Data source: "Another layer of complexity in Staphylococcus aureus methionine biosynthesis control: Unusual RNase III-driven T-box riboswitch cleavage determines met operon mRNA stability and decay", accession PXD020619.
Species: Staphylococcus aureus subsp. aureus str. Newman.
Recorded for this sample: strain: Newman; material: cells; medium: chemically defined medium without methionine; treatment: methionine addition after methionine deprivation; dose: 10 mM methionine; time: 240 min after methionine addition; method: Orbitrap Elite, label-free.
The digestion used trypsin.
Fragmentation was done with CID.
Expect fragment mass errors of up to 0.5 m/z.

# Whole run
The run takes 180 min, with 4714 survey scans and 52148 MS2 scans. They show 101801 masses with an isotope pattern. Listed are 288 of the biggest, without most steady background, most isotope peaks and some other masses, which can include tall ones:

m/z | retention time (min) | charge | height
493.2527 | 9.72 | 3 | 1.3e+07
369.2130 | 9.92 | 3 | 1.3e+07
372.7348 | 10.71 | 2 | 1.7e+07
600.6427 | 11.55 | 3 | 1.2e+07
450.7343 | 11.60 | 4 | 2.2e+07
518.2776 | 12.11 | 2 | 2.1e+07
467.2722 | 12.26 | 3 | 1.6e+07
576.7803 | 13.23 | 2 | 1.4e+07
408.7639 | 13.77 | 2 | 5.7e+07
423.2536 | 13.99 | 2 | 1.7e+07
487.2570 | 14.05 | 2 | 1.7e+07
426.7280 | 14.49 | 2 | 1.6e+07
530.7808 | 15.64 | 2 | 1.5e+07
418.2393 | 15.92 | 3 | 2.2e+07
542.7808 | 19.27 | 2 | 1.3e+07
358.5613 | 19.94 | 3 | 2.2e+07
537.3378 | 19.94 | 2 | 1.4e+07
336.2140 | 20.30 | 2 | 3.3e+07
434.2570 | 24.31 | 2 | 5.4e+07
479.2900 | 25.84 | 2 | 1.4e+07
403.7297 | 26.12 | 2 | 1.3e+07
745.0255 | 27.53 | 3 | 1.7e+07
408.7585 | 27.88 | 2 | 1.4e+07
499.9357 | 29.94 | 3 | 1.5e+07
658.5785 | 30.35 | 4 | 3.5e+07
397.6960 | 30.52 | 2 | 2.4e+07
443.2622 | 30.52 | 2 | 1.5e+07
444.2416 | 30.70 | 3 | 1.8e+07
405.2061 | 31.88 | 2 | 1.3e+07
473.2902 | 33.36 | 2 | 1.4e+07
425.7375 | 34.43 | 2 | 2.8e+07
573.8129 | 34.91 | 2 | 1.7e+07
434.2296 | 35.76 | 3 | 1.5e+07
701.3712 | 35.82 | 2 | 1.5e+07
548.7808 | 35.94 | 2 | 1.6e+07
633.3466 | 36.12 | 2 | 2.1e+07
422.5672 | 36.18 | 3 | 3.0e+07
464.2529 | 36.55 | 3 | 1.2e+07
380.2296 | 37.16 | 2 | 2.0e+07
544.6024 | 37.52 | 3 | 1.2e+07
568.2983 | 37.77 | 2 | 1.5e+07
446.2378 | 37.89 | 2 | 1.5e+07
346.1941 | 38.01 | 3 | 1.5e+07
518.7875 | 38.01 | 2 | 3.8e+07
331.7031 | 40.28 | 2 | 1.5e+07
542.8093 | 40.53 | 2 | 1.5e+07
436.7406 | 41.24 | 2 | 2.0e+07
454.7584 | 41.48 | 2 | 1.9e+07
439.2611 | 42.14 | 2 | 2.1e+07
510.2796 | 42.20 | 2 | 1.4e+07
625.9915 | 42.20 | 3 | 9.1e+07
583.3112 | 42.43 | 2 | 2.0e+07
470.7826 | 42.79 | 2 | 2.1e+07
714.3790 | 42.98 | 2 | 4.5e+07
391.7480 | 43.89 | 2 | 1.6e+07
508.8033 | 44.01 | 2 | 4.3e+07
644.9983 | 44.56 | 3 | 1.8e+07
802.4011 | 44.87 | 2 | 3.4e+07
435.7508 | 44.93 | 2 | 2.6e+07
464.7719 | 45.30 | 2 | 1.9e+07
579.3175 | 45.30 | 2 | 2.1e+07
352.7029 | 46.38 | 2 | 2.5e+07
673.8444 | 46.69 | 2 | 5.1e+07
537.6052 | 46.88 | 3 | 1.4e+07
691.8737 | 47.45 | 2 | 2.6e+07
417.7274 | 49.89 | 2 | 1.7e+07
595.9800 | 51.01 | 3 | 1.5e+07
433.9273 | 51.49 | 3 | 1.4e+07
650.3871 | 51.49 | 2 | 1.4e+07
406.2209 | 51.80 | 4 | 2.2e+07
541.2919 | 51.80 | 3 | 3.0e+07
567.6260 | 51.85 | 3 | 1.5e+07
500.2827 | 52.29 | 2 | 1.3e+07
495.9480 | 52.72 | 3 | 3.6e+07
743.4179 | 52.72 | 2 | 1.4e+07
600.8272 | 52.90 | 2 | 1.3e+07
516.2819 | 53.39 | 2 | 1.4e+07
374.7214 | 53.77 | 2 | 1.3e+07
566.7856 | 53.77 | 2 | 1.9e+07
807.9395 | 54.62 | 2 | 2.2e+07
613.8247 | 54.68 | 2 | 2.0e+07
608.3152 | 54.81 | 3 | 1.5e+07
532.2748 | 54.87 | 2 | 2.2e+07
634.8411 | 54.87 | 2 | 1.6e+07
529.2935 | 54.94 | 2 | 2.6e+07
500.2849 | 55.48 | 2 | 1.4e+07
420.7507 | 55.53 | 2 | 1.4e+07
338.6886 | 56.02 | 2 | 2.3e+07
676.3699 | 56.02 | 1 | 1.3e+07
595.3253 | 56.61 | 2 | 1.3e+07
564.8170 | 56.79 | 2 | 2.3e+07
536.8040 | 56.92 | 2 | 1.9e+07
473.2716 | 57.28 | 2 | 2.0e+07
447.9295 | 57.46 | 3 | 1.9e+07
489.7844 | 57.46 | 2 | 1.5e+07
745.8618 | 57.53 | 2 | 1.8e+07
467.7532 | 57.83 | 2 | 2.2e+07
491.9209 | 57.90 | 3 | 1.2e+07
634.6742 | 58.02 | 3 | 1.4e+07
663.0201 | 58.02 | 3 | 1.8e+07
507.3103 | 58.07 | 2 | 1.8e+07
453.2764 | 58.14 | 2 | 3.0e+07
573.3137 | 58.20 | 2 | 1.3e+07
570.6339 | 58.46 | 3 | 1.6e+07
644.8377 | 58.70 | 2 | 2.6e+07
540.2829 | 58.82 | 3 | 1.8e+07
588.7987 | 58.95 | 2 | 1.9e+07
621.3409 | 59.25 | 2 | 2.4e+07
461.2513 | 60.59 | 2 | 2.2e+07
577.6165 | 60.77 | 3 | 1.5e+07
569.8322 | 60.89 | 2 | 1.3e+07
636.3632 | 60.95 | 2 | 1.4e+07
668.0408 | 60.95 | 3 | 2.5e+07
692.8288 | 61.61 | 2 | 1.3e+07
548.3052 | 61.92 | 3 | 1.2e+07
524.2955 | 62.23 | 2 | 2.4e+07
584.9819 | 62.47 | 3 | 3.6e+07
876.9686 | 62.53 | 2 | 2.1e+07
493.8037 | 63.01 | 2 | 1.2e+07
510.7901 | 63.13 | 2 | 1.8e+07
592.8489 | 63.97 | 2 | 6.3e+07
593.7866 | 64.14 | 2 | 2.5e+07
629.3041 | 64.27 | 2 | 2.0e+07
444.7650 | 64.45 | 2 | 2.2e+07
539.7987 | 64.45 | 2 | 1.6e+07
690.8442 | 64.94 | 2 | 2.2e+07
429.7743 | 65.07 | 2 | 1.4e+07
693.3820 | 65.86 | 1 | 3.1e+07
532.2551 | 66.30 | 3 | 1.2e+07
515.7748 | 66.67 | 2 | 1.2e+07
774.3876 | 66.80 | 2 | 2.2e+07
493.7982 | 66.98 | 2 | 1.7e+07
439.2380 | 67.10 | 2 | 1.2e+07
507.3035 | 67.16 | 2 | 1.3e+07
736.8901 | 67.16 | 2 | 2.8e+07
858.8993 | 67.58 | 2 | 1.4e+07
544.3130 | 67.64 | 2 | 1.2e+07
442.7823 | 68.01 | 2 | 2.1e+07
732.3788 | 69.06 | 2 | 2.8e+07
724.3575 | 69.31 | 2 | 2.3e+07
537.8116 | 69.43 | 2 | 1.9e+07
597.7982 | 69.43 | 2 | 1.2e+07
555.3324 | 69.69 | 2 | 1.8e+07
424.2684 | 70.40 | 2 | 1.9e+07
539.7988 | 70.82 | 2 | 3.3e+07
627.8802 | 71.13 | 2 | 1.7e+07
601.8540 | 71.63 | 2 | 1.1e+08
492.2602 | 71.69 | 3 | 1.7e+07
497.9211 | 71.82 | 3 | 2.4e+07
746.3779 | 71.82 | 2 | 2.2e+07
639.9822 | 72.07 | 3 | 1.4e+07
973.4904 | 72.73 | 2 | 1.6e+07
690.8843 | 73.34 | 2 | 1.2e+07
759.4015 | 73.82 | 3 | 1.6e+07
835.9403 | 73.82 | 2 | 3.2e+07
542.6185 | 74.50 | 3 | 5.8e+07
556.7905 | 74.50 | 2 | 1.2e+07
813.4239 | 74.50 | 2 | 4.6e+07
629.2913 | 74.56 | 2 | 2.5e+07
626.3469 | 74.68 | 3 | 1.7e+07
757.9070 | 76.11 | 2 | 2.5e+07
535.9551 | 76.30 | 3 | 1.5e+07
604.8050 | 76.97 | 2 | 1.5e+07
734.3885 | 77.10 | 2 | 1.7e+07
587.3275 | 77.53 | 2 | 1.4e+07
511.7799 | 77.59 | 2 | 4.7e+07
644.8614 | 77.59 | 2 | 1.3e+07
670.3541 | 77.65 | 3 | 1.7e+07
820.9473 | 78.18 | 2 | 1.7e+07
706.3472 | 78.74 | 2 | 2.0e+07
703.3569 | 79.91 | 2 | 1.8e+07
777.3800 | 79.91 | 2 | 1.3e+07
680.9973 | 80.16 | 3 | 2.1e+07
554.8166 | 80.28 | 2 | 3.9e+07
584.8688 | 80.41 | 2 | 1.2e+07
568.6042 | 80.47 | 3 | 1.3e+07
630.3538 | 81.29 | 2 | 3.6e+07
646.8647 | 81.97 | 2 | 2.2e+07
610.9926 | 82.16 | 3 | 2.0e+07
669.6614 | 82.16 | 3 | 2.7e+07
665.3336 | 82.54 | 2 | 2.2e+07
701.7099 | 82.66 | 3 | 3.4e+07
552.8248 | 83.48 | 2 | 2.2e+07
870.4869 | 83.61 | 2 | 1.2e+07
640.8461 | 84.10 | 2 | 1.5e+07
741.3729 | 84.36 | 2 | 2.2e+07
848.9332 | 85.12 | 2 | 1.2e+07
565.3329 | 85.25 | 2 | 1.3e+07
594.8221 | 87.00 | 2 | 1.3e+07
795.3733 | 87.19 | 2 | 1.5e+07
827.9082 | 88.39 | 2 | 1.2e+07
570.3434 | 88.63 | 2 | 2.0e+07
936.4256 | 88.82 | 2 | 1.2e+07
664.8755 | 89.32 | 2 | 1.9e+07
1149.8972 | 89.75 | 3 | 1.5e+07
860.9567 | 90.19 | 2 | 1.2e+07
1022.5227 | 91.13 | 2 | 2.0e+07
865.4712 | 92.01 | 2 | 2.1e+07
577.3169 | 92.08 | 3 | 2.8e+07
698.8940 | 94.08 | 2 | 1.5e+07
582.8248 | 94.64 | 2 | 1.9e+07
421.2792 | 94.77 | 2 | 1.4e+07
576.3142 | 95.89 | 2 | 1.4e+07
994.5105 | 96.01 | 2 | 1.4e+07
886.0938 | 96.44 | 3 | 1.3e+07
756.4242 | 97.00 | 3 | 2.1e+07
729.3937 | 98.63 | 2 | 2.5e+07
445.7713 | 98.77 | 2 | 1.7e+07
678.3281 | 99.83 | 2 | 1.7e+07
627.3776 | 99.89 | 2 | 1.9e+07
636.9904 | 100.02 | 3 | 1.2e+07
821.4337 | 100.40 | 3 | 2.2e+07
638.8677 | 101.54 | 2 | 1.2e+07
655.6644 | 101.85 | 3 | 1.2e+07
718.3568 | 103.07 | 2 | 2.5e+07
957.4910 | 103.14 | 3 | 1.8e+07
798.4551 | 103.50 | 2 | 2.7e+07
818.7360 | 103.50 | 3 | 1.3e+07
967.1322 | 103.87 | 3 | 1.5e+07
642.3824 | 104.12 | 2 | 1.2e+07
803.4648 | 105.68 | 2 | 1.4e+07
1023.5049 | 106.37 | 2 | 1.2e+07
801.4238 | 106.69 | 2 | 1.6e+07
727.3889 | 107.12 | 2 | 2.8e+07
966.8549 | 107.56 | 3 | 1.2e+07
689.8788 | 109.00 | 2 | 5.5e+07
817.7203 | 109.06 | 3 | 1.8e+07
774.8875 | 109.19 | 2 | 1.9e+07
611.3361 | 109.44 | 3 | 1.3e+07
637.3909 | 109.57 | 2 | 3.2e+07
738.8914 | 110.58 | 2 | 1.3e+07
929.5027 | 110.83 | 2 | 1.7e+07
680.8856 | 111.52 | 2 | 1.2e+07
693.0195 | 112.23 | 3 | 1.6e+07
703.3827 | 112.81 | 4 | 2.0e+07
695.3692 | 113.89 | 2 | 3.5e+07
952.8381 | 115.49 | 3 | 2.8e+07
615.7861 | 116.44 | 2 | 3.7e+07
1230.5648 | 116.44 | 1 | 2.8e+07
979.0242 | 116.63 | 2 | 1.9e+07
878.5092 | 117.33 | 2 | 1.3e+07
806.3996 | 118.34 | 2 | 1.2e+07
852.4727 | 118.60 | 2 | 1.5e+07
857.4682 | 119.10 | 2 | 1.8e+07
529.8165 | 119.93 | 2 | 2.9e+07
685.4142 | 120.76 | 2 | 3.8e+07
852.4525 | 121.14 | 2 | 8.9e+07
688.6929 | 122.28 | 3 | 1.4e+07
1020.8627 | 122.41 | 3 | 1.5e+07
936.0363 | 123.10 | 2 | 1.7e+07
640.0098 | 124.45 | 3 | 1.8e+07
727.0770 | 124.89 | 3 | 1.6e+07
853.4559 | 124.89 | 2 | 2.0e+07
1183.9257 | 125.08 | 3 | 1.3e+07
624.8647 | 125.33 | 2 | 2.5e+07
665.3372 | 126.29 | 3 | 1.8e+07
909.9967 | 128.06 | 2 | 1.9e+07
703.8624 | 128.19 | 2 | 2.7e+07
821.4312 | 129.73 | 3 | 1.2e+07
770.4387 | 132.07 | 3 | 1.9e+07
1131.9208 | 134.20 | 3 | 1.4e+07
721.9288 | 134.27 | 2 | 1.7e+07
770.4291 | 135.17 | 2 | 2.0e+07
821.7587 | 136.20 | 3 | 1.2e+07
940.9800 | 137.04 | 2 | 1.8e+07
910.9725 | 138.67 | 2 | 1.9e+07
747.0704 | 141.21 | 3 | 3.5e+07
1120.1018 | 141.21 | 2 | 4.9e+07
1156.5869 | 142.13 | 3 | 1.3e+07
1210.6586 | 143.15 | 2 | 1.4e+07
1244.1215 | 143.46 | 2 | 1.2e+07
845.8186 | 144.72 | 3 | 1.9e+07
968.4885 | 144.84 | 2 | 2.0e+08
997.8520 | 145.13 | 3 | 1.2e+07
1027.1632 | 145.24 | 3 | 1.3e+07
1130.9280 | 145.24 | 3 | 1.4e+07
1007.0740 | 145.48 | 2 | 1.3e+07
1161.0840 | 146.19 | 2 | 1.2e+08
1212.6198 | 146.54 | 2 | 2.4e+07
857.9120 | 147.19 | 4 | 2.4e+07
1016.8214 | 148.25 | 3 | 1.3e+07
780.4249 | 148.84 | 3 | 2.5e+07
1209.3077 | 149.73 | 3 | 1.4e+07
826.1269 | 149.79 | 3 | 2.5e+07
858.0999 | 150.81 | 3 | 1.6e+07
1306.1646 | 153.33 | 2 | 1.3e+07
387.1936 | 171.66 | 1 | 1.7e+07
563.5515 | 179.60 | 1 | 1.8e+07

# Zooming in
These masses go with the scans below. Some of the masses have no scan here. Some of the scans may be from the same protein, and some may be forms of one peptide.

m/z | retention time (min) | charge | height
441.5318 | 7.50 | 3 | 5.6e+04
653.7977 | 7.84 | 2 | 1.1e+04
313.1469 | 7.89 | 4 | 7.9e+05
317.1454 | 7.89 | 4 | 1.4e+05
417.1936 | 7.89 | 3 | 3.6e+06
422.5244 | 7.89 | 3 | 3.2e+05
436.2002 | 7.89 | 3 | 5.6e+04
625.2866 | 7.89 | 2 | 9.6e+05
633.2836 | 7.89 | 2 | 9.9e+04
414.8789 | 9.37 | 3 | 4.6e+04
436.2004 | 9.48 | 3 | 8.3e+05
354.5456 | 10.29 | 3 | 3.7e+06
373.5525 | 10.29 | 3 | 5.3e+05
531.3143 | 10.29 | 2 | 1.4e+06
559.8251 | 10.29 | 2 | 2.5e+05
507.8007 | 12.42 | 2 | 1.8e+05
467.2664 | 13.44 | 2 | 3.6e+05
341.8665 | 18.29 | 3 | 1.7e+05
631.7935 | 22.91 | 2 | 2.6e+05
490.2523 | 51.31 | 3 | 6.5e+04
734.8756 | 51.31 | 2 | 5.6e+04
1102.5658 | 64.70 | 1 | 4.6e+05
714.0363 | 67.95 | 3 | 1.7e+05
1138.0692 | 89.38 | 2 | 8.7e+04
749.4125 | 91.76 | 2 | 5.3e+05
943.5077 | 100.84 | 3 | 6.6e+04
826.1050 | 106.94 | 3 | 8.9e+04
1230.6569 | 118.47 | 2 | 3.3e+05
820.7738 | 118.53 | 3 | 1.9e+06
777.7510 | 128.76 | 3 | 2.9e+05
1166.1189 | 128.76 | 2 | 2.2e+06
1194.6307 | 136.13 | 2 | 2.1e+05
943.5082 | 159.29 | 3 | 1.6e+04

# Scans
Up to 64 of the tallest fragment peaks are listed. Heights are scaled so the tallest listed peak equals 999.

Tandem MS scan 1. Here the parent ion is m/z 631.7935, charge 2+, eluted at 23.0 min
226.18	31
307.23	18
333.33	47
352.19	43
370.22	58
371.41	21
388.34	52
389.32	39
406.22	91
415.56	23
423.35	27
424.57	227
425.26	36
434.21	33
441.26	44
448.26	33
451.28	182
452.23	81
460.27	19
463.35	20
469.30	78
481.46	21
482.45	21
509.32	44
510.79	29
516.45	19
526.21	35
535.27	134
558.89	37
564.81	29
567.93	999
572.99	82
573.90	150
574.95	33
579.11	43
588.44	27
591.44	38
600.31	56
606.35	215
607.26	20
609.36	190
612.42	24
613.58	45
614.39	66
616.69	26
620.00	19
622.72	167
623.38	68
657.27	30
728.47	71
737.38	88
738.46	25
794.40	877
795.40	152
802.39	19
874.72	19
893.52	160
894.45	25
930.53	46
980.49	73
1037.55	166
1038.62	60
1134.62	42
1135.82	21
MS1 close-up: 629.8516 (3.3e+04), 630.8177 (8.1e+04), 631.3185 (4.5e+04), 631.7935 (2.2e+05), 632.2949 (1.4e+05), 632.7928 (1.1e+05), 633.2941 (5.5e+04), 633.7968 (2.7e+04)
Assignments:
m/z 226.18: b2
m/z 333.33: y3
m/z 352.19: b4-H2O
m/z 370.22: b4
m/z 441.26: a5
m/z 448.26: y4
m/z 451.28: b5-H2O
m/z 469.30: b5
m/z 526.21: b6
m/z 535.27: y5
m/z 567.93: y12^2+
m/z 606.35: y6
m/z 607.26: y6 isotope
m/z 622.72: precursor-H2O^2+
m/z 657.27: b7
m/z 728.47: b8
m/z 737.38: y7
m/z 738.46: y7 isotope
m/z 794.40: y8
m/z 795.40: y8 isotope
m/z 893.52: y9
m/z 894.45: y9 isotope
m/z 930.53: b10
m/z 980.49: y10
m/z 1037.55: y11
m/z 1038.62: y11 isotope
m/z 1134.62: y12
Putative peptide: [+57.0215]-APGSVGMASDASR
Conf.: probable
Runners-up: none close

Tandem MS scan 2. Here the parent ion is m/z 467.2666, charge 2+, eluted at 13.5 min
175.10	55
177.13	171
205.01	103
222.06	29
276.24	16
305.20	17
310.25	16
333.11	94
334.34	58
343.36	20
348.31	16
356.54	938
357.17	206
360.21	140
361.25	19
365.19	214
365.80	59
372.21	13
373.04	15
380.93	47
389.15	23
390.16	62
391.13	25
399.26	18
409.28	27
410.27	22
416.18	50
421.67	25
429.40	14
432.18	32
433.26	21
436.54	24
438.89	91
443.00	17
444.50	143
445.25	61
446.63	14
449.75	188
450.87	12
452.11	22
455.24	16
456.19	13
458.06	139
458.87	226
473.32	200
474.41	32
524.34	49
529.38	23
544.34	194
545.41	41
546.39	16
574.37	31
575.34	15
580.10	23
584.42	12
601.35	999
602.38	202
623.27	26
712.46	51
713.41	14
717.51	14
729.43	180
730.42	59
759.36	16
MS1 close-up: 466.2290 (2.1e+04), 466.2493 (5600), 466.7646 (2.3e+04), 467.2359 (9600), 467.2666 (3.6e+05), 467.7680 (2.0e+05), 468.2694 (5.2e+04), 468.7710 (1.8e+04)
Assignments:
m/z 175.10: y1
m/z 177.13: a2
m/z 205.01: b2
m/z 333.11: b3
m/z 360.21: y2
m/z 361.25: y2 isotope
m/z 365.19: y6^2+
m/z 390.16: b4
m/z 438.89: y7^2+
m/z 458.06: precursor-H2O^2+
m/z 473.32: y3
m/z 474.41: y3 isotope
m/z 544.34: y4
m/z 545.41: y4 isotope
m/z 574.37: b6
m/z 575.34: b6 isotope
m/z 601.35: y5
m/z 602.38: y5 isotope
m/z 712.46: y6-NH3
m/z 713.41: y6-NH3 isotope
m/z 729.43: y6
m/z 730.42: y6 isotope
Putative peptide: GFQGAIK[+57.0215]R
Conf.: probable
Runners-up: none close

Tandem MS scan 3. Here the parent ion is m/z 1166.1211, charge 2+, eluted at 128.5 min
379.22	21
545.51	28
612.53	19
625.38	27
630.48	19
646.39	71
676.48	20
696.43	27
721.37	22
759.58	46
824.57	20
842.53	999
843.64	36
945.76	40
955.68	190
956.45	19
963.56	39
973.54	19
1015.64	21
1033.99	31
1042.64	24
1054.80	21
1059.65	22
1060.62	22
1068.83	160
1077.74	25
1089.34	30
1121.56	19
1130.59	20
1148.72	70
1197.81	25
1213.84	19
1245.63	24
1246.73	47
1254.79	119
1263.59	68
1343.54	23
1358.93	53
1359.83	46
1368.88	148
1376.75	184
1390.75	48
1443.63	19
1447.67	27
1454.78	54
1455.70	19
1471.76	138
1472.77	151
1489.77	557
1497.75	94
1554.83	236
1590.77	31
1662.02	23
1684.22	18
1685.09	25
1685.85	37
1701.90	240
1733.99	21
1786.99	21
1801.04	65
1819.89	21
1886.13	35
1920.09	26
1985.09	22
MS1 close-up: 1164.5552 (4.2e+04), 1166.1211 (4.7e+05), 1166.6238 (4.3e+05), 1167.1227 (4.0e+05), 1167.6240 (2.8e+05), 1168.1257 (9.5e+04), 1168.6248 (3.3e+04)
Assignments:
m/z 545.51: y5
m/z 646.39: y6
m/z 824.57: y8-H2O
m/z 842.53: y8
m/z 843.64: y8 isotope
m/z 955.68: y9
m/z 963.56: b9
m/z 1015.64: y19^2+
m/z 1059.65: b10-H2O
m/z 1068.83: y10
m/z 1197.81: y11
m/z 1245.63: b12-H2O
m/z 1254.79: y12
m/z 1263.59: b12
m/z 1368.88: y13
m/z 1376.75: b13
m/z 1471.76: b14-H2O
m/z 1472.77: b14-NH3
m/z 1489.77: b14
m/z 1497.75: y14
m/z 1554.83: y15
m/z 1685.85: b16
m/z 1701.90: y16
m/z 1786.99: b17
m/z 1801.04: y17
m/z 1886.13: b18
m/z 1985.09: b19
Putative peptide: IGMTQVFGENGELIPVTVVEAK
Conf.: secure
Runners-up: none close

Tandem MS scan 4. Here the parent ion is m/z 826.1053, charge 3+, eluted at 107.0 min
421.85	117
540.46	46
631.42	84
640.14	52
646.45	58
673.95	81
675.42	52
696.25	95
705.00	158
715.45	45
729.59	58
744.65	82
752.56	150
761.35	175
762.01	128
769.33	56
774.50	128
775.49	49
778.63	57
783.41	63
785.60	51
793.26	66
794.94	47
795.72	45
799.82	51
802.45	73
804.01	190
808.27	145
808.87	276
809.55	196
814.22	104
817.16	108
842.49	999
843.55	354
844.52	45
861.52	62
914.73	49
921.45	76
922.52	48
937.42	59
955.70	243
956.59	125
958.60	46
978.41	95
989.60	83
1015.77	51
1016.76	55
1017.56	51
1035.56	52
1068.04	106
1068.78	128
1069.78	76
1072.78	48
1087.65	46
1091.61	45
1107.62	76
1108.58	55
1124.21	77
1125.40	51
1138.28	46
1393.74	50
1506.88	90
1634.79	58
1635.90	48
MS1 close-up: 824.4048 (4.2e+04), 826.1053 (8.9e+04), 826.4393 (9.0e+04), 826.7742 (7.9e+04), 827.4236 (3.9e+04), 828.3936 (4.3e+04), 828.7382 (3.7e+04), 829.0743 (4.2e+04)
Compared with scan 3, the neutral mass is about 145.07 Da heavier. Shared peaks include that scan's y6, y8, y9 and y10. Shifted by that mass: that scan's b14 to 1634.79 (b15 here).
Assignments:
m/z 421.85: y8^2+
m/z 631.42: b12-H2O^2+
m/z 646.45: y6
m/z 675.42: b6
m/z 705.00: b13^2+
m/z 752.56: b14-H2O^2+
m/z 761.35: b14^2+
m/z 774.50: b7
m/z 775.49: b7 isotope
m/z 778.63: y15^2+
m/z 842.49: y8
m/z 843.55: y8 isotope
m/z 921.45: b8
m/z 922.52: b8 isotope
m/z 955.70: y9
m/z 956.59: y9 isotope
m/z 1068.78: y10
m/z 1069.78: y10 isotope
m/z 1107.62: b10
m/z 1108.58: b10 isotope
m/z 1634.79: b15
m/z 1635.90: b15 isotope
Putative peptide: KIGM[+15.9949]TQVFGEN[+0.9840]GELIPVTVVEAK
Conf.: probable
Runners-up: none close

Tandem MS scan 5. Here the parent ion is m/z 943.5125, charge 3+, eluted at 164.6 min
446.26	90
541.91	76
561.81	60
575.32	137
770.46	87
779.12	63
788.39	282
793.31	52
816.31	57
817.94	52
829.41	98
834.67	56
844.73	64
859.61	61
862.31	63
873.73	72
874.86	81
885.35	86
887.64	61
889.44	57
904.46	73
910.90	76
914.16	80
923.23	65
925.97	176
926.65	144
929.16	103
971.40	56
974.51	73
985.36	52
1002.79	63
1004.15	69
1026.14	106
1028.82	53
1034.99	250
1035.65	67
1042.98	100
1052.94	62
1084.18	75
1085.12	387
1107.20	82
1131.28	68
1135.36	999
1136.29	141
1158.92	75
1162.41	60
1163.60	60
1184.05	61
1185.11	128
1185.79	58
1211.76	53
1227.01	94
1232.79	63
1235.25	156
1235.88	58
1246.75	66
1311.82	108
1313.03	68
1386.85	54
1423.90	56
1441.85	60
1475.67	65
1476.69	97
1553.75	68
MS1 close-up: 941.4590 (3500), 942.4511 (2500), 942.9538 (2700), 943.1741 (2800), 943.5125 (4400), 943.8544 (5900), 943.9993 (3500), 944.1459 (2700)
Assignments:
m/z 914.16: y16^2+
m/z 985.36: b10-NH3
m/z 1026.14: y18-H2O^2+
m/z 1034.99: y18^2+
m/z 1135.36: y20^2+
m/z 1185.11: y21^2+
m/z 1235.25: y22^2+
m/z 1311.82: y24-H2O^2+
m/z 1386.85: y12
m/z 1553.75: b15-H2O
Putative peptide: MGGNTVTVQNLEVVQ[+0.9840]VDTENKVILVK
Conf.: uncertain
Runners-up: MGGNTVTVQNLEVVQVDTEN[+0.9840]KVILVK, uncertain

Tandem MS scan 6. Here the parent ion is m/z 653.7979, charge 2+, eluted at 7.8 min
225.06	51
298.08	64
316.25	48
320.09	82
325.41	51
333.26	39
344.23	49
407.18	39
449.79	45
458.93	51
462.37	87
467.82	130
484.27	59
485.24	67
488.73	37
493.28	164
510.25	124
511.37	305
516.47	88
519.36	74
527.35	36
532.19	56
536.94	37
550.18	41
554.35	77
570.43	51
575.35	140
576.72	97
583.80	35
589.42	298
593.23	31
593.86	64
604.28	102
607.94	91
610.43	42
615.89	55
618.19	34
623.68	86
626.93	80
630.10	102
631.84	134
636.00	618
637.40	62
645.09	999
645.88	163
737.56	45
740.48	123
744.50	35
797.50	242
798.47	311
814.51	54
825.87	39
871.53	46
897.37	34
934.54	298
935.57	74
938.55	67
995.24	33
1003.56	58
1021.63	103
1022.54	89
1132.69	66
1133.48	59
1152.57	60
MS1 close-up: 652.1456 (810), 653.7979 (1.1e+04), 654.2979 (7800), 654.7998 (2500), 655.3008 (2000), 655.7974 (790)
Assignments:
m/z 467.82: y7^2+
m/z 510.25: b5
m/z 511.37: y8^2+
m/z 516.47: y3
m/z 576.72: y9^2+
m/z 645.09: precursor-H2O^2+
m/z 740.48: y5
m/z 797.50: y6
m/z 934.54: y7
m/z 935.57: y7 isotope
m/z 938.55: b9
m/z 1003.56: y8-H2O
m/z 1021.63: y8
m/z 1132.69: b10
m/z 1152.57: y9
Putative peptide: GPMSHGSHFH[+57.0215]R
Conf.: uncertain
Runners-up: GPMSHGSH[+57.0215]FHR, outside chance

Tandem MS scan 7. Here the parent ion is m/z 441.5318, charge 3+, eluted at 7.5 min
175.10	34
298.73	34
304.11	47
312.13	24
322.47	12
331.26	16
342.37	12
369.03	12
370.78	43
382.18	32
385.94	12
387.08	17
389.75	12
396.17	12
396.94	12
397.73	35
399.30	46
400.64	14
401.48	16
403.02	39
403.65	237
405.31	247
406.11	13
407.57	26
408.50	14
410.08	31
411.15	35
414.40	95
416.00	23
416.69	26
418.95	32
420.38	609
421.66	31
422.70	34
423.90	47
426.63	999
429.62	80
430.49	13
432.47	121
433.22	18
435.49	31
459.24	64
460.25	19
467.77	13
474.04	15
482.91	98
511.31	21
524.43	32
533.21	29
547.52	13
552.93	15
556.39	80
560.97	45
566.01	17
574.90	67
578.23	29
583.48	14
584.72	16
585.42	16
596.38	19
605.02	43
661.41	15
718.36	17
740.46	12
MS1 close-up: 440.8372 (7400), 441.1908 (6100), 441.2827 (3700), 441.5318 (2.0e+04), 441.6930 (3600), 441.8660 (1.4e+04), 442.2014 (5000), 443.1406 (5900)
Assignments:
m/z 175.10: y1
m/z 312.13: y2
m/z 370.78: y6^2+
m/z 403.65: y10^3+
m/z 432.47: b8^2+
m/z 459.24: y3
m/z 460.25: y3 isotope
m/z 482.91: y8^2+
m/z 556.39: y9^2+
m/z 574.90: b10^2+
m/z 605.02: y10^2+
Putative peptide: [+57.0215]-GPM[+15.9949]SHGSHFHR
Conf.: uncertain
Runners-up: GPM[+15.9949]SH[+57.0215]GSHFHR, outside chance

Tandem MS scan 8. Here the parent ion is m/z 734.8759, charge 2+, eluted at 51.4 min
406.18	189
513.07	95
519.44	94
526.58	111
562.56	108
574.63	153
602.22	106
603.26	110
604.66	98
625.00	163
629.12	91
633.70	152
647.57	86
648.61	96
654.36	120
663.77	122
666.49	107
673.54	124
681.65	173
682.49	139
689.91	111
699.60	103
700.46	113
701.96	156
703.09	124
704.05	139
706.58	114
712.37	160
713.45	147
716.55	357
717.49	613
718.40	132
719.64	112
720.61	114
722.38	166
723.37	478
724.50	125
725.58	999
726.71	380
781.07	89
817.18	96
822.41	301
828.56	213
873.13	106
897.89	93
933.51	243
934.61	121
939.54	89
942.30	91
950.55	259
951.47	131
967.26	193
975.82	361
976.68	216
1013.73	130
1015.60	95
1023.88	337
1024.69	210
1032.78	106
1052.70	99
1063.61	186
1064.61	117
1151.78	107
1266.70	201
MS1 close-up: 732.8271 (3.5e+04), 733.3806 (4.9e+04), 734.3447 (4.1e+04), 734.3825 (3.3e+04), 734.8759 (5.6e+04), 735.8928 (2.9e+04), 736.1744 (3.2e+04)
Assignments:
m/z 406.18: b4
m/z 519.44: y4 or b5
m/z 625.00: y11^2+
m/z 666.49: y5
m/z 706.58: y12^2+
m/z 723.37: y6
m/z 724.50: y6 isotope
m/z 725.58: precursor-H2O^2+
m/z 822.41: y7
m/z 933.51: b9-NH3 or y8-NH3
m/z 950.55: y8
m/z 951.47: y8 isotope
m/z 1063.61: y9
m/z 1064.61: y9 isotope
Putative peptide: GYNAIQVGFEDKK
Conf.: secure
Runners-up: none close

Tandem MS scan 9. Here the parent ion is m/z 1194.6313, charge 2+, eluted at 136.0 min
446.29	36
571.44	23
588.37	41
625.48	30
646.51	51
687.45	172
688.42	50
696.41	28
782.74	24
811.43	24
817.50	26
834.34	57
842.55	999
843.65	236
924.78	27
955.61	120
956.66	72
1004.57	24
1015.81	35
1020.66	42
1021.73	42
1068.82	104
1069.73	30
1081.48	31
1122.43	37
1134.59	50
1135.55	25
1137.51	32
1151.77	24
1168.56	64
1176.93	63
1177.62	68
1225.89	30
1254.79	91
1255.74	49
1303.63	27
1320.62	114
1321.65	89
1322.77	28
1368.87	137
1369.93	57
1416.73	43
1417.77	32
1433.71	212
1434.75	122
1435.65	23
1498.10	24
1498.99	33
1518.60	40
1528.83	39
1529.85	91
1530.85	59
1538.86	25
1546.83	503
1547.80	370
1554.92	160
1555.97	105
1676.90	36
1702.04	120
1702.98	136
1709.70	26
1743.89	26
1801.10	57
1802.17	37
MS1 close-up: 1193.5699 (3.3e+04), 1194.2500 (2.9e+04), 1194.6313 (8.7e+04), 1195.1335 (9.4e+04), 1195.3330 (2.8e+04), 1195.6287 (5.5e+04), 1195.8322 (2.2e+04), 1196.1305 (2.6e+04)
Compared with scan 3, this peptide measures about 57.02 Da heavier. The peaks in common include that scan's y9, y10, y12, y13, y15, y16, y17 and y19^2+. Shifted by that mass: that scan's b9 to 1020.66, b12 to 1320.62, b13 to 1433.71, b14 to 1546.83.
Assignments:
m/z 446.29: y4
m/z 571.44: b5-NH3
m/z 588.37: b5
m/z 646.51: y6
m/z 687.45: b6
m/z 688.42: b6 isotope
m/z 817.50: b7-NH3
m/z 842.55: y8
m/z 843.65: y8 isotope
m/z 955.61: y9
m/z 956.66: y9 isotope
m/z 1015.81: y19^2+
m/z 1020.66: b9
m/z 1068.82: y10
m/z 1069.73: y10 isotope
m/z 1134.59: b10
m/z 1135.55: b10 isotope
m/z 1254.79: y12
m/z 1255.74: y12 isotope
m/z 1303.63: b12-NH3
m/z 1320.62: b12
m/z 1321.65: b12 isotope
m/z 1368.87: y13
m/z 1369.93: y13 isotope
m/z 1416.73: b13-NH3
m/z 1417.77: b13-NH3 isotope
m/z 1433.71: b13
m/z 1434.75: b13 isotope
m/z 1528.83: b14-H2O
m/z 1529.85: b14-NH3
m/z 1530.85: b14-NH3 isotope
m/z 1546.83: b14
m/z 1547.80: b14 isotope
m/z 1554.92: y15
m/z 1555.97: y15 isotope
m/z 1702.04: y16
m/z 1702.98: y16 isotope
m/z 1801.10: y17
m/z 1802.17: y17 isotope
Putative peptide: [+57.0215]-IGMTQVFGENGELIPVTVVEAK
Conf.: favoured
Runners-up: none close

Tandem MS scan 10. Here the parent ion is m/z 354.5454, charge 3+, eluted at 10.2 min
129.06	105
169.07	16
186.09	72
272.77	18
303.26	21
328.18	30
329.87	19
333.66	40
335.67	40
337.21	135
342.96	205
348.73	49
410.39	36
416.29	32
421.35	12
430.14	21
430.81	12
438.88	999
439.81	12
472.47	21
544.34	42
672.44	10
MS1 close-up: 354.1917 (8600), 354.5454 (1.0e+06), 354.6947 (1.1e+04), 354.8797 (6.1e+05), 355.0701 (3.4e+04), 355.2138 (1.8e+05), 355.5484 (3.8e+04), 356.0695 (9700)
Assignments:
m/z 186.09: b2
m/z 303.26: y2
m/z 335.67: y9^3+
m/z 348.73: precursor-H2O^3+
m/z 410.39: y7^2+
m/z 416.29: y3
m/z 438.88: y8^2+
m/z 544.34: y5
m/z 672.44: y6
Putative peptide: GKGFQGAIKR
Conf.: secure
Runners-up: none close

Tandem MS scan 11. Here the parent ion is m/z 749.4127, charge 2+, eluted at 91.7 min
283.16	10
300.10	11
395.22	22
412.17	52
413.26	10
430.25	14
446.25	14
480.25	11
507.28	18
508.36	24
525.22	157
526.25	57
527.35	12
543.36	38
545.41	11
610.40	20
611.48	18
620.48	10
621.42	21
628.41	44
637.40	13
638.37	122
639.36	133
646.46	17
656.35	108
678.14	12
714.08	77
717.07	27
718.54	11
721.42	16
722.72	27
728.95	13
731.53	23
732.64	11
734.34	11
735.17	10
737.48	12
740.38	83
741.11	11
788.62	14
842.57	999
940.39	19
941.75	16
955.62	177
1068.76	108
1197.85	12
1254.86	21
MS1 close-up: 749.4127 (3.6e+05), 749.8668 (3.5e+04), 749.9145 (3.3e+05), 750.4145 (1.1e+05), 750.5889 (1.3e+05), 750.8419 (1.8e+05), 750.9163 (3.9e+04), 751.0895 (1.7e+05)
Relative to scan 3, this peptide measures about 833.42 Da lighter. Shared peaks include that scan's y5, y6, y8, y9, y10 and y12. Moved by the same mass: that scan's b13 to 543.36 (b5 here), b14 to 656.35 (b6 here).
Assignments:
m/z 412.17: b4-H2O
m/z 525.22: b5-H2O
m/z 543.36: b5
m/z 545.41: y5
m/z 638.37: b6-H2O
m/z 639.36: b6-NH3
m/z 646.46: y6
m/z 656.35: b6
m/z 740.38: precursor-H2O^2+
m/z 842.57: y8
m/z 955.62: y9
m/z 1068.76: y10
m/z 1254.86: y12
Putative peptide: ENGELIPVTVVEAK
Conf.: secure
Runners-up: none close

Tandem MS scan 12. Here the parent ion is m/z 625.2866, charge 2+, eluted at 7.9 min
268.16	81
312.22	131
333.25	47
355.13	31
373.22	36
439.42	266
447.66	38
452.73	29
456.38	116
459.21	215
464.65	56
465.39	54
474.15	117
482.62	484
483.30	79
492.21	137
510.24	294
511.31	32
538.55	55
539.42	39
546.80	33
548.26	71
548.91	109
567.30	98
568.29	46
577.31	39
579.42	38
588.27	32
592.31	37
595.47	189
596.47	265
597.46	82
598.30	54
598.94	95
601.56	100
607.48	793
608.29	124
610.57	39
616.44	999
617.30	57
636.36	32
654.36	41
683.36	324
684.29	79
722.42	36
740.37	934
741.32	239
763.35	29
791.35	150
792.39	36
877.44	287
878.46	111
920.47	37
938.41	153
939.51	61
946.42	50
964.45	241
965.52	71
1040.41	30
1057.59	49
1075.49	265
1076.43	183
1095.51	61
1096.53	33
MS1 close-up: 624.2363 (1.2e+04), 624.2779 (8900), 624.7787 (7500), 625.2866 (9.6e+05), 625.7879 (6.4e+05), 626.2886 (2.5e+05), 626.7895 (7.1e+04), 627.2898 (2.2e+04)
Assignments:
m/z 268.16: b3-H2O
m/z 312.22: y2
m/z 355.13: b4-H2O
m/z 373.22: b4
m/z 439.42: y7^2+
m/z 459.21: y3
m/z 482.62: y8^2+
m/z 492.21: b5-H2O
m/z 510.24: b5
m/z 511.31: b5 isotope
m/z 548.26: y9^2+
m/z 567.30: b6
m/z 568.29: b6 isotope
m/z 596.47: y4
m/z 597.46: y4 isotope
m/z 616.44: precursor-H2O^2+
m/z 636.36: b7-H2O
m/z 654.36: b7
m/z 683.36: y5
m/z 684.29: y5 isotope
m/z 722.42: y6-H2O
m/z 740.37: y6
m/z 741.32: y6 isotope
m/z 763.35: a8
m/z 791.35: b8
m/z 792.39: b8 isotope
m/z 877.44: y7
m/z 878.46: y7 isotope
m/z 920.47: b9-H2O
m/z 938.41: b9
m/z 939.51: b9 isotope
m/z 946.42: y8-H2O
m/z 964.45: y8
m/z 965.52: y8 isotope
m/z 1057.59: b10-H2O
m/z 1075.49: b10
m/z 1076.43: b10 isotope
m/z 1095.51: y9
m/z 1096.53: y9 isotope
Putative peptide: GPMSHGSHFHR
Conf.: secure
Runners-up: none close

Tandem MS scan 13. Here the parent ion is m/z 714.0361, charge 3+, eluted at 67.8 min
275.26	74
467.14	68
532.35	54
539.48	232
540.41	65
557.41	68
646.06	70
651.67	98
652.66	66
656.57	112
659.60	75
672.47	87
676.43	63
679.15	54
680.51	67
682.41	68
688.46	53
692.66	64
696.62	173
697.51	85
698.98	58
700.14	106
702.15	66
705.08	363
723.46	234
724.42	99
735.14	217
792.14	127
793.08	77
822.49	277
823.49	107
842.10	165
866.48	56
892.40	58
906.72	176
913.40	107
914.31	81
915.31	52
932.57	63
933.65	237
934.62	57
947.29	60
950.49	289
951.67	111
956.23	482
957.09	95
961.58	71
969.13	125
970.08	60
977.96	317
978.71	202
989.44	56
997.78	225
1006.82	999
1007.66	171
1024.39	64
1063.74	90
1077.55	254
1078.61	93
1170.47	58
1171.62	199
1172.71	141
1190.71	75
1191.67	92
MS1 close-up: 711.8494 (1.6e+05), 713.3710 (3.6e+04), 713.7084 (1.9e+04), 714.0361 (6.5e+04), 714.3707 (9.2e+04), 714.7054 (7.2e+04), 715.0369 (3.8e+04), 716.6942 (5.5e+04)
Compared with scan 8, the neutral mass is about 671.35 Da heavier. Recurring here: that scan's y6, y7, y8 and y9. Moved by the same mass: scan 8's b4 to 1077.55 (b10 here).
Assignments:
m/z 275.26: y2
m/z 532.35: y9^2+
m/z 539.48: b10^2+
m/z 557.41: b5
m/z 672.47: b6
m/z 723.46: y6
m/z 724.42: y6 isotope
m/z 735.14: y13^2+
m/z 822.49: y7
m/z 823.49: y7 isotope
m/z 842.10: y15^2+
m/z 892.40: b8
m/z 906.72: y16^2+
m/z 932.57: y8-H2O
m/z 933.65: b17^2+
m/z 950.49: y8
m/z 951.67: y8 isotope
m/z 956.23: y17^2+
m/z 997.78: b18^2+ or y18-H2O^2+
m/z 1006.82: y18^2+
m/z 1063.74: y9
m/z 1077.55: b10
m/z 1078.61: b10 isotope
m/z 1190.71: b11
Putative peptide: KTVEVDGYNAIQVGFEDKK
Conf.: secure
Runners-up: none close

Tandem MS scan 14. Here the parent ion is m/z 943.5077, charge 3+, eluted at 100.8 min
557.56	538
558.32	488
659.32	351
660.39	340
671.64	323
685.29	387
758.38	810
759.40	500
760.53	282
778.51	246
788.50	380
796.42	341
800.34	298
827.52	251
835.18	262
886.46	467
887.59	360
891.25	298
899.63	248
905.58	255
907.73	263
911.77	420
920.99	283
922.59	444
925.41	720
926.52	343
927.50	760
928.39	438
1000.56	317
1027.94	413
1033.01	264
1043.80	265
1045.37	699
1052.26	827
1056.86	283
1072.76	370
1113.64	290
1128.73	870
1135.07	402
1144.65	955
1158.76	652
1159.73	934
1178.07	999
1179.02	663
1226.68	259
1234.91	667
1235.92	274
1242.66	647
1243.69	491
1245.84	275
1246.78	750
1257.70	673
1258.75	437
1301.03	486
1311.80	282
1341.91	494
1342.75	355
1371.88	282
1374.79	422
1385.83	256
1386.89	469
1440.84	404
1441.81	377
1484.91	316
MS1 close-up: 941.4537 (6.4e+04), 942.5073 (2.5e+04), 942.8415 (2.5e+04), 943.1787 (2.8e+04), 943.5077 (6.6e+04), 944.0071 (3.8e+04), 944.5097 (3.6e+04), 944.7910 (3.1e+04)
Assignments:
m/z 1043.80: y9
m/z 1135.07: y20^2+
m/z 1158.76: y10
m/z 1257.70: y11
m/z 1258.75: y11 isotope
m/z 1311.80: y24-H2O^2+
m/z 1341.91: b25^2+
m/z 1385.83: y12
m/z 1484.91: y13
Putative peptide: MGGNTVTVQN[+0.9840]LEVVQVDTENKVILVK
Conf.: outside chance
Runners-up: MGGNTVTVQ[+0.9840]NLEVVQVDTENKVILVK, outside chance; MGGN[+0.9840]TVTVQNLEVVQVDTENKVILVK, outside chance; MGGNTVTVQNLEVVQVDTEN[+0.9840]KVILVK, outside chance

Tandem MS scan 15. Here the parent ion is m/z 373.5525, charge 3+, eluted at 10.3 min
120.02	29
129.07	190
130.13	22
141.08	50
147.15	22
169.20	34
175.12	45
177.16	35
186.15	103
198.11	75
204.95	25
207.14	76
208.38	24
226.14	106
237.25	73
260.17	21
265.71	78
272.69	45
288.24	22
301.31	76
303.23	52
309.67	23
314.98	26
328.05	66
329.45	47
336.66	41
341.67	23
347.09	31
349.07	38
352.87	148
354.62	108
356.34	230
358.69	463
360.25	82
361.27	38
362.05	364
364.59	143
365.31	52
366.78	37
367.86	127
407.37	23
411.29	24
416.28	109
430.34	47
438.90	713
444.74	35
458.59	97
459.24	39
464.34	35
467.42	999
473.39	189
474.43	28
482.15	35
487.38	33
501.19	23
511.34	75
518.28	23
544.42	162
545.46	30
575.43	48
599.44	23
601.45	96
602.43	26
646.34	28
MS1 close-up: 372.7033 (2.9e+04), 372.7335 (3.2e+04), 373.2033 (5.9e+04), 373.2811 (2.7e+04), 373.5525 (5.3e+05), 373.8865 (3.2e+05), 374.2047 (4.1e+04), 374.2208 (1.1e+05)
Relative to scan 10, the neutral mass is about 57.02 Da heavier. The peaks in common include that scan's b2. Moved by the same mass, divided by the ion's charge: scan 10's y2 to 360.25, y3 to 473.39, y5 to 601.45, y7^2+ to 438.90, y8^2+ to 467.42.
Assignments:
m/z 175.12: y1
m/z 186.15: b2
m/z 226.14: b3-NH3
m/z 288.24: b6^2+
m/z 354.62: y9^3+
m/z 360.25: y2
m/z 365.31: y6^2+
m/z 367.86: precursor-H2O^3+
m/z 438.90: y7^2+
m/z 467.42: y8^2+
m/z 473.39: y3
m/z 474.43: y3 isotope
m/z 518.28: b5
m/z 544.42: y4
m/z 545.46: y4 isotope
m/z 575.43: b6
m/z 601.45: y5
m/z 602.43: y5 isotope
m/z 646.34: b7
Putative peptide: GKGFQGAIK[+57.0215]R
Conf.: favoured
Runners-up: none close

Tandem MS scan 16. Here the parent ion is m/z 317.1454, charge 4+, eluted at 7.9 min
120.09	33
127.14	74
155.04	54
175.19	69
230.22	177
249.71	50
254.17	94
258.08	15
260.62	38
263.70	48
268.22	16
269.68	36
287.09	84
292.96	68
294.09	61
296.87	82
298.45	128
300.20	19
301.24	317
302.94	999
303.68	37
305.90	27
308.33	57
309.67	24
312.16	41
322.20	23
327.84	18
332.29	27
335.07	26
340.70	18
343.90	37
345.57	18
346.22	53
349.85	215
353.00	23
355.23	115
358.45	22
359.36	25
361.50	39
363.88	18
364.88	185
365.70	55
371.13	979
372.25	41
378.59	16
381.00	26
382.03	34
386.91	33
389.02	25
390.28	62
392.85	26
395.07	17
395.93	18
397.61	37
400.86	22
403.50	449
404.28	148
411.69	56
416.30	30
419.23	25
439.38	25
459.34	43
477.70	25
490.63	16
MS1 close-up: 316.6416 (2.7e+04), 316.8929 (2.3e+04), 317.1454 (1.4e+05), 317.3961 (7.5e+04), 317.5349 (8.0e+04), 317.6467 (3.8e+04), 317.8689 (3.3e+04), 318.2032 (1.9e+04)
Assignments:
m/z 120.09: immonium F
m/z 155.04: b2
m/z 175.19: y1
m/z 230.22: y3^2+
m/z 312.16: y2
m/z 364.88: b10^3+
m/z 459.34: y3
Putative peptide: GPM[+15.9949]SHGSHFHR
Conf.: secure
Runners-up: none close

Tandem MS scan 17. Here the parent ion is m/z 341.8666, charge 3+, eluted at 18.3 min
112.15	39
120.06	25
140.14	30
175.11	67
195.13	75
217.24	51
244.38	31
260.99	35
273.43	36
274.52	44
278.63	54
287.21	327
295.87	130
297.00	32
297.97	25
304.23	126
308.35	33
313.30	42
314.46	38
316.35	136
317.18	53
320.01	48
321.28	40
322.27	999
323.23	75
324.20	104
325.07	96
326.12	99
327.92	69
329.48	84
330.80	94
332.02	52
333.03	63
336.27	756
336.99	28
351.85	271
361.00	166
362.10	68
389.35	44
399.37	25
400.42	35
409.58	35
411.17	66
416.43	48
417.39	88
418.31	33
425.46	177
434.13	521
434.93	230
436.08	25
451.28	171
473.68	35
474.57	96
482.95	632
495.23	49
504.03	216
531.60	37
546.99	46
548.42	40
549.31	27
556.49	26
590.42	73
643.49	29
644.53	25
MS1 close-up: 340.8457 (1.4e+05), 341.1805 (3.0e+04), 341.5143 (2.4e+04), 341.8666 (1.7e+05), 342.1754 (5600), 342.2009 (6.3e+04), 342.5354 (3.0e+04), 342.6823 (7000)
Assignments:
m/z 120.06: immonium F
m/z 175.11: y1
m/z 287.21: b4^2+
m/z 304.23: b2 or y4^2+
m/z 322.27: y2
m/z 336.27: precursor-H2O^3+
m/z 351.85: b5^2+ or y5-H2O^2+
m/z 361.00: y5^2+
m/z 389.35: a3
m/z 417.39: b3
m/z 418.31: b3 isotope
m/z 425.46: b6^2+ or y6-H2O^2+
m/z 434.13: y6^2+
m/z 451.28: y3
Putative peptide: RFIREFR
Conf.: secure
Runners-up: none close

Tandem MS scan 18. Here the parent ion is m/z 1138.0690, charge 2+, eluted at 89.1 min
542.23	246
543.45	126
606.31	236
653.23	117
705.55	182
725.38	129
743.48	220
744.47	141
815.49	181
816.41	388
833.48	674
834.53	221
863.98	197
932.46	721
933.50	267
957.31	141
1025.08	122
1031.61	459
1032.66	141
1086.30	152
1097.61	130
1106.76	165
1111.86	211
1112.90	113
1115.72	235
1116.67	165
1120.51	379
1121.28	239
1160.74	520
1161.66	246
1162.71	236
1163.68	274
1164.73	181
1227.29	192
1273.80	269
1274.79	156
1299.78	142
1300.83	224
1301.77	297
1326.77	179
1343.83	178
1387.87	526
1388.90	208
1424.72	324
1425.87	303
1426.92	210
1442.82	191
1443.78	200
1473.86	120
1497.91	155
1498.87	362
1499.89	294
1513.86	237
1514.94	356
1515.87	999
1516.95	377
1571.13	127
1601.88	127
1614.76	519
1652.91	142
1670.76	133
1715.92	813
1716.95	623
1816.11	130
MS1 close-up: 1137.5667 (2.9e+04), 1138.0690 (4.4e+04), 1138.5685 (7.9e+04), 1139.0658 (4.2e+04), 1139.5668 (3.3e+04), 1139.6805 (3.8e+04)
Assignments:
m/z 542.23: b6-H2O
m/z 606.31: y5
m/z 705.55: y6
m/z 743.48: b8-NH3
m/z 815.49: y7-H2O
m/z 816.41: y7-NH3
m/z 833.48: y7
m/z 834.53: y7 isotope
m/z 932.46: y8
m/z 933.50: y8 isotope
m/z 1031.61: y9
m/z 1032.66: y9 isotope
m/z 1097.61: b11-H2O
m/z 1115.72: b11
m/z 1116.67: b11 isotope
m/z 1160.74: y10
m/z 1161.66: y10 isotope
m/z 1273.80: y11
m/z 1274.79: y11 isotope
m/z 1326.77: b13-NH3
m/z 1343.83: b13
m/z 1387.87: y12
m/z 1388.90: y12 isotope
m/z 1424.72: b14-H2O
m/z 1425.87: b14-H2O isotope
m/z 1442.82: b14
m/z 1443.78: b14 isotope
m/z 1497.91: y13-H2O
m/z 1515.87: y13
m/z 1516.95: y13 isotope
m/z 1614.76: y14
m/z 1652.91: b16-NH3
m/z 1715.92: y15
m/z 1716.95: y15 isotope
Putative peptide: MGGNTVTVQNLEVVQVDTENK
Conf.: secure
Runners-up: none close

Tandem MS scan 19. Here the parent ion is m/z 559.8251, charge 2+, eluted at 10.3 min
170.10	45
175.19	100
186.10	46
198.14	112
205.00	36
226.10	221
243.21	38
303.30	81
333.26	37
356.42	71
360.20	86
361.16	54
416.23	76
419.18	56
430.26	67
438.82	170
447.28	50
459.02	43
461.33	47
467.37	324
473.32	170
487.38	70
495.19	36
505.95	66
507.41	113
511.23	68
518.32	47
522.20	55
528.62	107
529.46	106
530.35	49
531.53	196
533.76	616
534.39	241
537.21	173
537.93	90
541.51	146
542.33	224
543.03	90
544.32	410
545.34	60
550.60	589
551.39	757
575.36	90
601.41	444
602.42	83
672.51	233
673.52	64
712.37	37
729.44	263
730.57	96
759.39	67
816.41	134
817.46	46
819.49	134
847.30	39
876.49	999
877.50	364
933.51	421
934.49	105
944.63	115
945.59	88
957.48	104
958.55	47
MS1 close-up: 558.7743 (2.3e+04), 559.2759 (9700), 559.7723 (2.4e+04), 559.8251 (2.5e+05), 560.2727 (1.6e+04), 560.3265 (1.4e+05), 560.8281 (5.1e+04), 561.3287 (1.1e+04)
Assignments: nothing assigned
Putative peptide: not identified

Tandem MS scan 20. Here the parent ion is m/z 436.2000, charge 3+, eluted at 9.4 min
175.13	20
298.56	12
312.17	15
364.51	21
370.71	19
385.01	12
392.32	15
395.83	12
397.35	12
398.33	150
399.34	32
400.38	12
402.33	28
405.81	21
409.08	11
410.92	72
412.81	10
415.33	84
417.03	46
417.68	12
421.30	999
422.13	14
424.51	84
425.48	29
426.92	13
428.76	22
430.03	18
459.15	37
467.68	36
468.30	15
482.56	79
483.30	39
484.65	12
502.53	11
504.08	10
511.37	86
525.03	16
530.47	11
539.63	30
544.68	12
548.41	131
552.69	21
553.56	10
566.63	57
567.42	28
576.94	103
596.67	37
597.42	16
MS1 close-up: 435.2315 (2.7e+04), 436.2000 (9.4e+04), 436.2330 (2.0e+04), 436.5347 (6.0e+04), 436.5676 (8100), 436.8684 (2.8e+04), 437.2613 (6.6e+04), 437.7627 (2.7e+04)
Assignments:
m/z 424.51: b8^2+
m/z 511.37: y8^2+
m/z 576.94: y9^2+
Putative peptide: GPMSH[+57.0215]GSHFHR
Conf.: outside chance
Runners-up: [+57.0215]-GPMSHGSHFHR, outside chance; GPMSHGSH[+57.0215]FHR, outside chance

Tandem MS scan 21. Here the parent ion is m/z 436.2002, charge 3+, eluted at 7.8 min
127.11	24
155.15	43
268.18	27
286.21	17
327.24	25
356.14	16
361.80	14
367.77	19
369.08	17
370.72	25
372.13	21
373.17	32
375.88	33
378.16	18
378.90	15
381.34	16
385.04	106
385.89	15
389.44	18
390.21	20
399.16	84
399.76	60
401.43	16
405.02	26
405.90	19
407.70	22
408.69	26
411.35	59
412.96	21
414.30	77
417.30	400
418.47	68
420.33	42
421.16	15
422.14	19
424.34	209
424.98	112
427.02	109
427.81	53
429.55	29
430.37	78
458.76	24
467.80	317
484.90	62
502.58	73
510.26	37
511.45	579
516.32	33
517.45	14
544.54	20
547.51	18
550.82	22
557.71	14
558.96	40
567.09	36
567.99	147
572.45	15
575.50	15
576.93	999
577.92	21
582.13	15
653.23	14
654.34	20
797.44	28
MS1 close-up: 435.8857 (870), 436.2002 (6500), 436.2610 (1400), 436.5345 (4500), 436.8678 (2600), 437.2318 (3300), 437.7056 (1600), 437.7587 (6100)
Relative to scan 12, the neutral mass is about 57.02 Da heavier. The peaks in common include scan 12's b4, b5 and b7. Moved by the same mass, divided by the ion's charge: scan 12's y3 to 516.32, y6 to 797.44, y7^2+ to 467.80, y8^2+ to 511.45, y9^2+ to 576.93.
Assignments:
m/z 127.11: a2
m/z 155.15: b2
m/z 268.18: b3-H2O
m/z 370.72: y5^2+
m/z 373.17: b4
m/z 385.04: y9^3+
m/z 399.16: y6^2+
m/z 417.30: y10^3+
m/z 467.80: y7^2+
m/z 510.26: b5
m/z 511.45: y8^2+
m/z 516.32: y3
m/z 517.45: y3 isotope
m/z 567.99: y9-H2O^2+
m/z 576.93: y9^2+
m/z 654.34: b7
m/z 797.44: y6
Putative peptide: GPMSHGSHFH[+57.0215]R
Conf.: favoured
Runners-up: GPMSHGSH[+57.0215]FHR, outside chance

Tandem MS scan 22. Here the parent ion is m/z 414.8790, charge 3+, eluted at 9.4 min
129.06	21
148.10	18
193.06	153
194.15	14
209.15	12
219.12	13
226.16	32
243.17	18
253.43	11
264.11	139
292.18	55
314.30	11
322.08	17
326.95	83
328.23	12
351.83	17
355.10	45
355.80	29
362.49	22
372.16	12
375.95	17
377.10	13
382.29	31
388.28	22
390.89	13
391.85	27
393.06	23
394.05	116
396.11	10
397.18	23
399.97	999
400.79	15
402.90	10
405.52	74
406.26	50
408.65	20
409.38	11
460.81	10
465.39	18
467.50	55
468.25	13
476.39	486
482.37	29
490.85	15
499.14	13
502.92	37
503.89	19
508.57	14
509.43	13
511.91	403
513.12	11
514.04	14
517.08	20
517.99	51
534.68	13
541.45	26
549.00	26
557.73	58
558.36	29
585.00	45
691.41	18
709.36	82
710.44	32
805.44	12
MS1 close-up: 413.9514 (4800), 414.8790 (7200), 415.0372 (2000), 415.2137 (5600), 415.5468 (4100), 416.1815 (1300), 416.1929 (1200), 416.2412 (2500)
Assignments:
m/z 129.06: y1-H2O
m/z 193.06: a1
m/z 264.11: a2
m/z 292.18: b2
m/z 394.05: y4-H2O
m/z 406.26: b3
m/z 476.39: y9^2+
m/z 511.91: y10^2+
m/z 541.45: y5
m/z 549.00: b10^2+
m/z 709.36: y7
m/z 710.44: y7 isotope
Putative peptide: [+57.0215]-YANKPAEGHAK
Conf.: probable
Runners-up: none close

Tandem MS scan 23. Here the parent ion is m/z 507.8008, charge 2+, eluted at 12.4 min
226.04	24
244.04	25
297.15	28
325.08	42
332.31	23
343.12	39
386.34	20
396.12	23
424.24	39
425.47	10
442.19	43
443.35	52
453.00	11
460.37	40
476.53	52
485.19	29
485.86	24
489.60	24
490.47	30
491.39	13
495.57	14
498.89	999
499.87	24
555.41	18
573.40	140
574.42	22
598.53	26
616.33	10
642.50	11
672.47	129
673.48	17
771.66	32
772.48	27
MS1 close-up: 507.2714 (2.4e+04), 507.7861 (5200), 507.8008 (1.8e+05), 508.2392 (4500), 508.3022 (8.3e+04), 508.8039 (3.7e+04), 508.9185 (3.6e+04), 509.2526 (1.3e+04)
Assignments:
m/z 226.04: b2-H2O
m/z 244.04: b2
m/z 325.08: b3-H2O
m/z 332.31: y2
m/z 343.12: b3
m/z 386.34: y6^2+
m/z 424.24: b4-H2O
m/z 460.37: y3
m/z 498.89: precursor-H2O^2+
m/z 573.40: y4
m/z 574.42: y4 isotope
m/z 672.47: y5
m/z 673.48: y5 isotope
m/z 771.66: y6
Putative peptide: ENVVLQK[+57.0215]K
Conf.: favoured
Runners-up: none close

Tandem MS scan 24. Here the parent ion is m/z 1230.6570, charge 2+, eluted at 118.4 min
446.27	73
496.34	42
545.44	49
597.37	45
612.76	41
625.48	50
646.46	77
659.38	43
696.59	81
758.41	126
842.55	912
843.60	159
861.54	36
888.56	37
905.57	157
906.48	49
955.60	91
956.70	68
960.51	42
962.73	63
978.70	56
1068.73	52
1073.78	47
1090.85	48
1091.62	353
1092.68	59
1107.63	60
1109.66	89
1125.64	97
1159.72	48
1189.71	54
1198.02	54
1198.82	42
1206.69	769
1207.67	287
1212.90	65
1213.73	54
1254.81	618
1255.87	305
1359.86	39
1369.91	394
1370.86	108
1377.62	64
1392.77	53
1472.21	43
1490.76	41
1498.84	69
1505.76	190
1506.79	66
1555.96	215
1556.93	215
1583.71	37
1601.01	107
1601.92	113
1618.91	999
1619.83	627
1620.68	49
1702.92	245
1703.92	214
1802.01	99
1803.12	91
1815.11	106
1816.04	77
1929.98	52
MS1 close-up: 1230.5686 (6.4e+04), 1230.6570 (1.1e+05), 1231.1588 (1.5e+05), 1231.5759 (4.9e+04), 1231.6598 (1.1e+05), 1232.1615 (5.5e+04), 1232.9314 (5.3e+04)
Compared with scan 4, this peptide measures about 15.99 Da lighter. Recurring here: that scan's y6, y8, y9 and y10. Shifted by that mass: that scan's b6 to 659.38, b7 to 758.41, b8 to 905.57, b10 to 1091.62, b15 to 1618.91.
Assignments:
m/z 446.27: y4
m/z 545.44: y5
m/z 646.46: y6
m/z 659.38: b6
m/z 758.41: b7
m/z 842.55: y8
m/z 843.60: y8 isotope
m/z 888.56: b8-NH3
m/z 905.57: b8
m/z 906.48: b8 isotope
m/z 955.60: y9
m/z 956.70: y9 isotope
m/z 962.73: b9
m/z 1068.73: y10
m/z 1091.62: b10
m/z 1092.68: b10 isotope
m/z 1189.71: b11-NH3
m/z 1206.69: b11
m/z 1207.67: b11 isotope
m/z 1254.81: y12
m/z 1255.87: y12 isotope
m/z 1369.91: y13
m/z 1370.86: y13 isotope
m/z 1392.77: b13
m/z 1498.84: y14
m/z 1505.76: b14
m/z 1506.79: b14 isotope
m/z 1555.96: y15
m/z 1556.93: y15 isotope
m/z 1601.01: b15-H2O
m/z 1601.92: b15-H2O isotope
m/z 1618.91: b15
m/z 1619.83: b15 isotope
m/z 1702.92: y16
m/z 1703.92: y16 isotope
m/z 1802.01: y17
m/z 1803.12: y17 isotope
m/z 1815.11: b17
m/z 1816.04: b17 isotope
m/z 1929.98: y18
Putative peptide: KIGMTQVFGEN[+0.9840]GELIPVTVVEAK
Conf.: secure
Runners-up: none close

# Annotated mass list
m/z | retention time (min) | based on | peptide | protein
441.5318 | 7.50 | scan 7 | [+57.0215]-GPM[+15.9949]SHGSHFHR (only a guess) | rplC, if the peptide is right
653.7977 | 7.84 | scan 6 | GPMSHGSHFH[+57.0215]R (only a guess) | rplC, if the peptide is right
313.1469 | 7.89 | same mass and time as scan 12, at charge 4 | GPMSHGSHFHR | rplC
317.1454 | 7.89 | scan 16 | GPM[+15.9949]SHGSHFHR | rplC
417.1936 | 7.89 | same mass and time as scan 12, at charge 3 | GPMSHGSHFHR | rplC
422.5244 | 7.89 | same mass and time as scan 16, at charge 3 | GPM[+15.9949]SHGSHFHR | rplC
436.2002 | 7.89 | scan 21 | GPMSHGSHFH[+57.0215]R (uncertain) | rplC, if the peptide is right
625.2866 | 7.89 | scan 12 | GPMSHGSHFHR | rplC
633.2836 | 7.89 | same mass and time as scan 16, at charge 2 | GPM[+15.9949]SHGSHFHR | rplC
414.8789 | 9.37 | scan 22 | [+57.0215]-YANKPAEGHAK | rplC
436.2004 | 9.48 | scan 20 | GPMSH[+57.0215]GSHFHR (only a guess) | rplC, if the peptide is right
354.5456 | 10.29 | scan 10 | GKGFQGAIKR | rplC
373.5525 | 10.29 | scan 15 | GKGFQGAIK[+57.0215]R (uncertain) | rplC, if the peptide is right
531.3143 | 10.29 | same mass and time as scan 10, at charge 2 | GKGFQGAIKR | rplC
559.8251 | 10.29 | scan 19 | unlabelled | -
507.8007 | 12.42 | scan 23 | ENVVLQK[+57.0215]K (uncertain) | rplC, if the peptide is right
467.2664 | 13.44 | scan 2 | GFQGAIK[+57.0215]R | rplC
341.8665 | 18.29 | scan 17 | RFIREFR | rplC
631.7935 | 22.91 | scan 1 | [+57.0215]-APGSVGMASDASR | rplC
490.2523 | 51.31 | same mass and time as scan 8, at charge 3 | GYNAIQVGFEDKK | rplC
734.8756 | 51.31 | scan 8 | GYNAIQVGFEDKK | rplC
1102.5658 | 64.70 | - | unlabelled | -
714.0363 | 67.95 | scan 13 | KTVEVDGYNAIQVGFEDKK | rplC
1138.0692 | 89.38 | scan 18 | MGGNTVTVQNLEVVQVDTENK | rplC
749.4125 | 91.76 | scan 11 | ENGELIPVTVVEAK | rplC
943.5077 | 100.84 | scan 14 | MGGNTVTVQN[+0.9840]LEVVQVDTENKVILVK (only a guess) | rplC, if the peptide is right
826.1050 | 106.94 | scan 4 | KIGM[+15.9949]TQVFGEN[+0.9840]GELIPVTVVEAK | rplC
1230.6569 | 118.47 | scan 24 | KIGMTQVFGEN[+0.9840]GELIPVTVVEAK | rplC
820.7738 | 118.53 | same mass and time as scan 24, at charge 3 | KIGMTQVFGEN[+0.9840]GELIPVTVVEAK | rplC
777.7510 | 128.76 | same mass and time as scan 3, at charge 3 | IGMTQVFGENGELIPVTVVEAK | rplC
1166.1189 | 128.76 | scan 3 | IGMTQVFGENGELIPVTVVEAK | rplC
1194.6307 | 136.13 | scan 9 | [+57.0215]-IGMTQVFGENGELIPVTVVEAK (uncertain) | rplC, if the peptide is right
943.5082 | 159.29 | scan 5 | MGGNTVTVQNLEVVQ[+0.9840]VDTENKVILVK (only a guess) | rplC, if the peptide is right

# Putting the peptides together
- Scans 1, 2, 3, 4, 8, 10, 11, 12, 13, 16, 17, 18, 22 and 24: 12 peptides of Large ribosomal subunit protein uL3 (rplC, A6QJ92). These scans cover residues 9-31, 39-57, 68-78, 86-92, 124-133, 139-162 and 173-193 of its 220 residues. Scans 5, 6, 7, 9, 14, 15, 20, 21 and 23 may belong here too.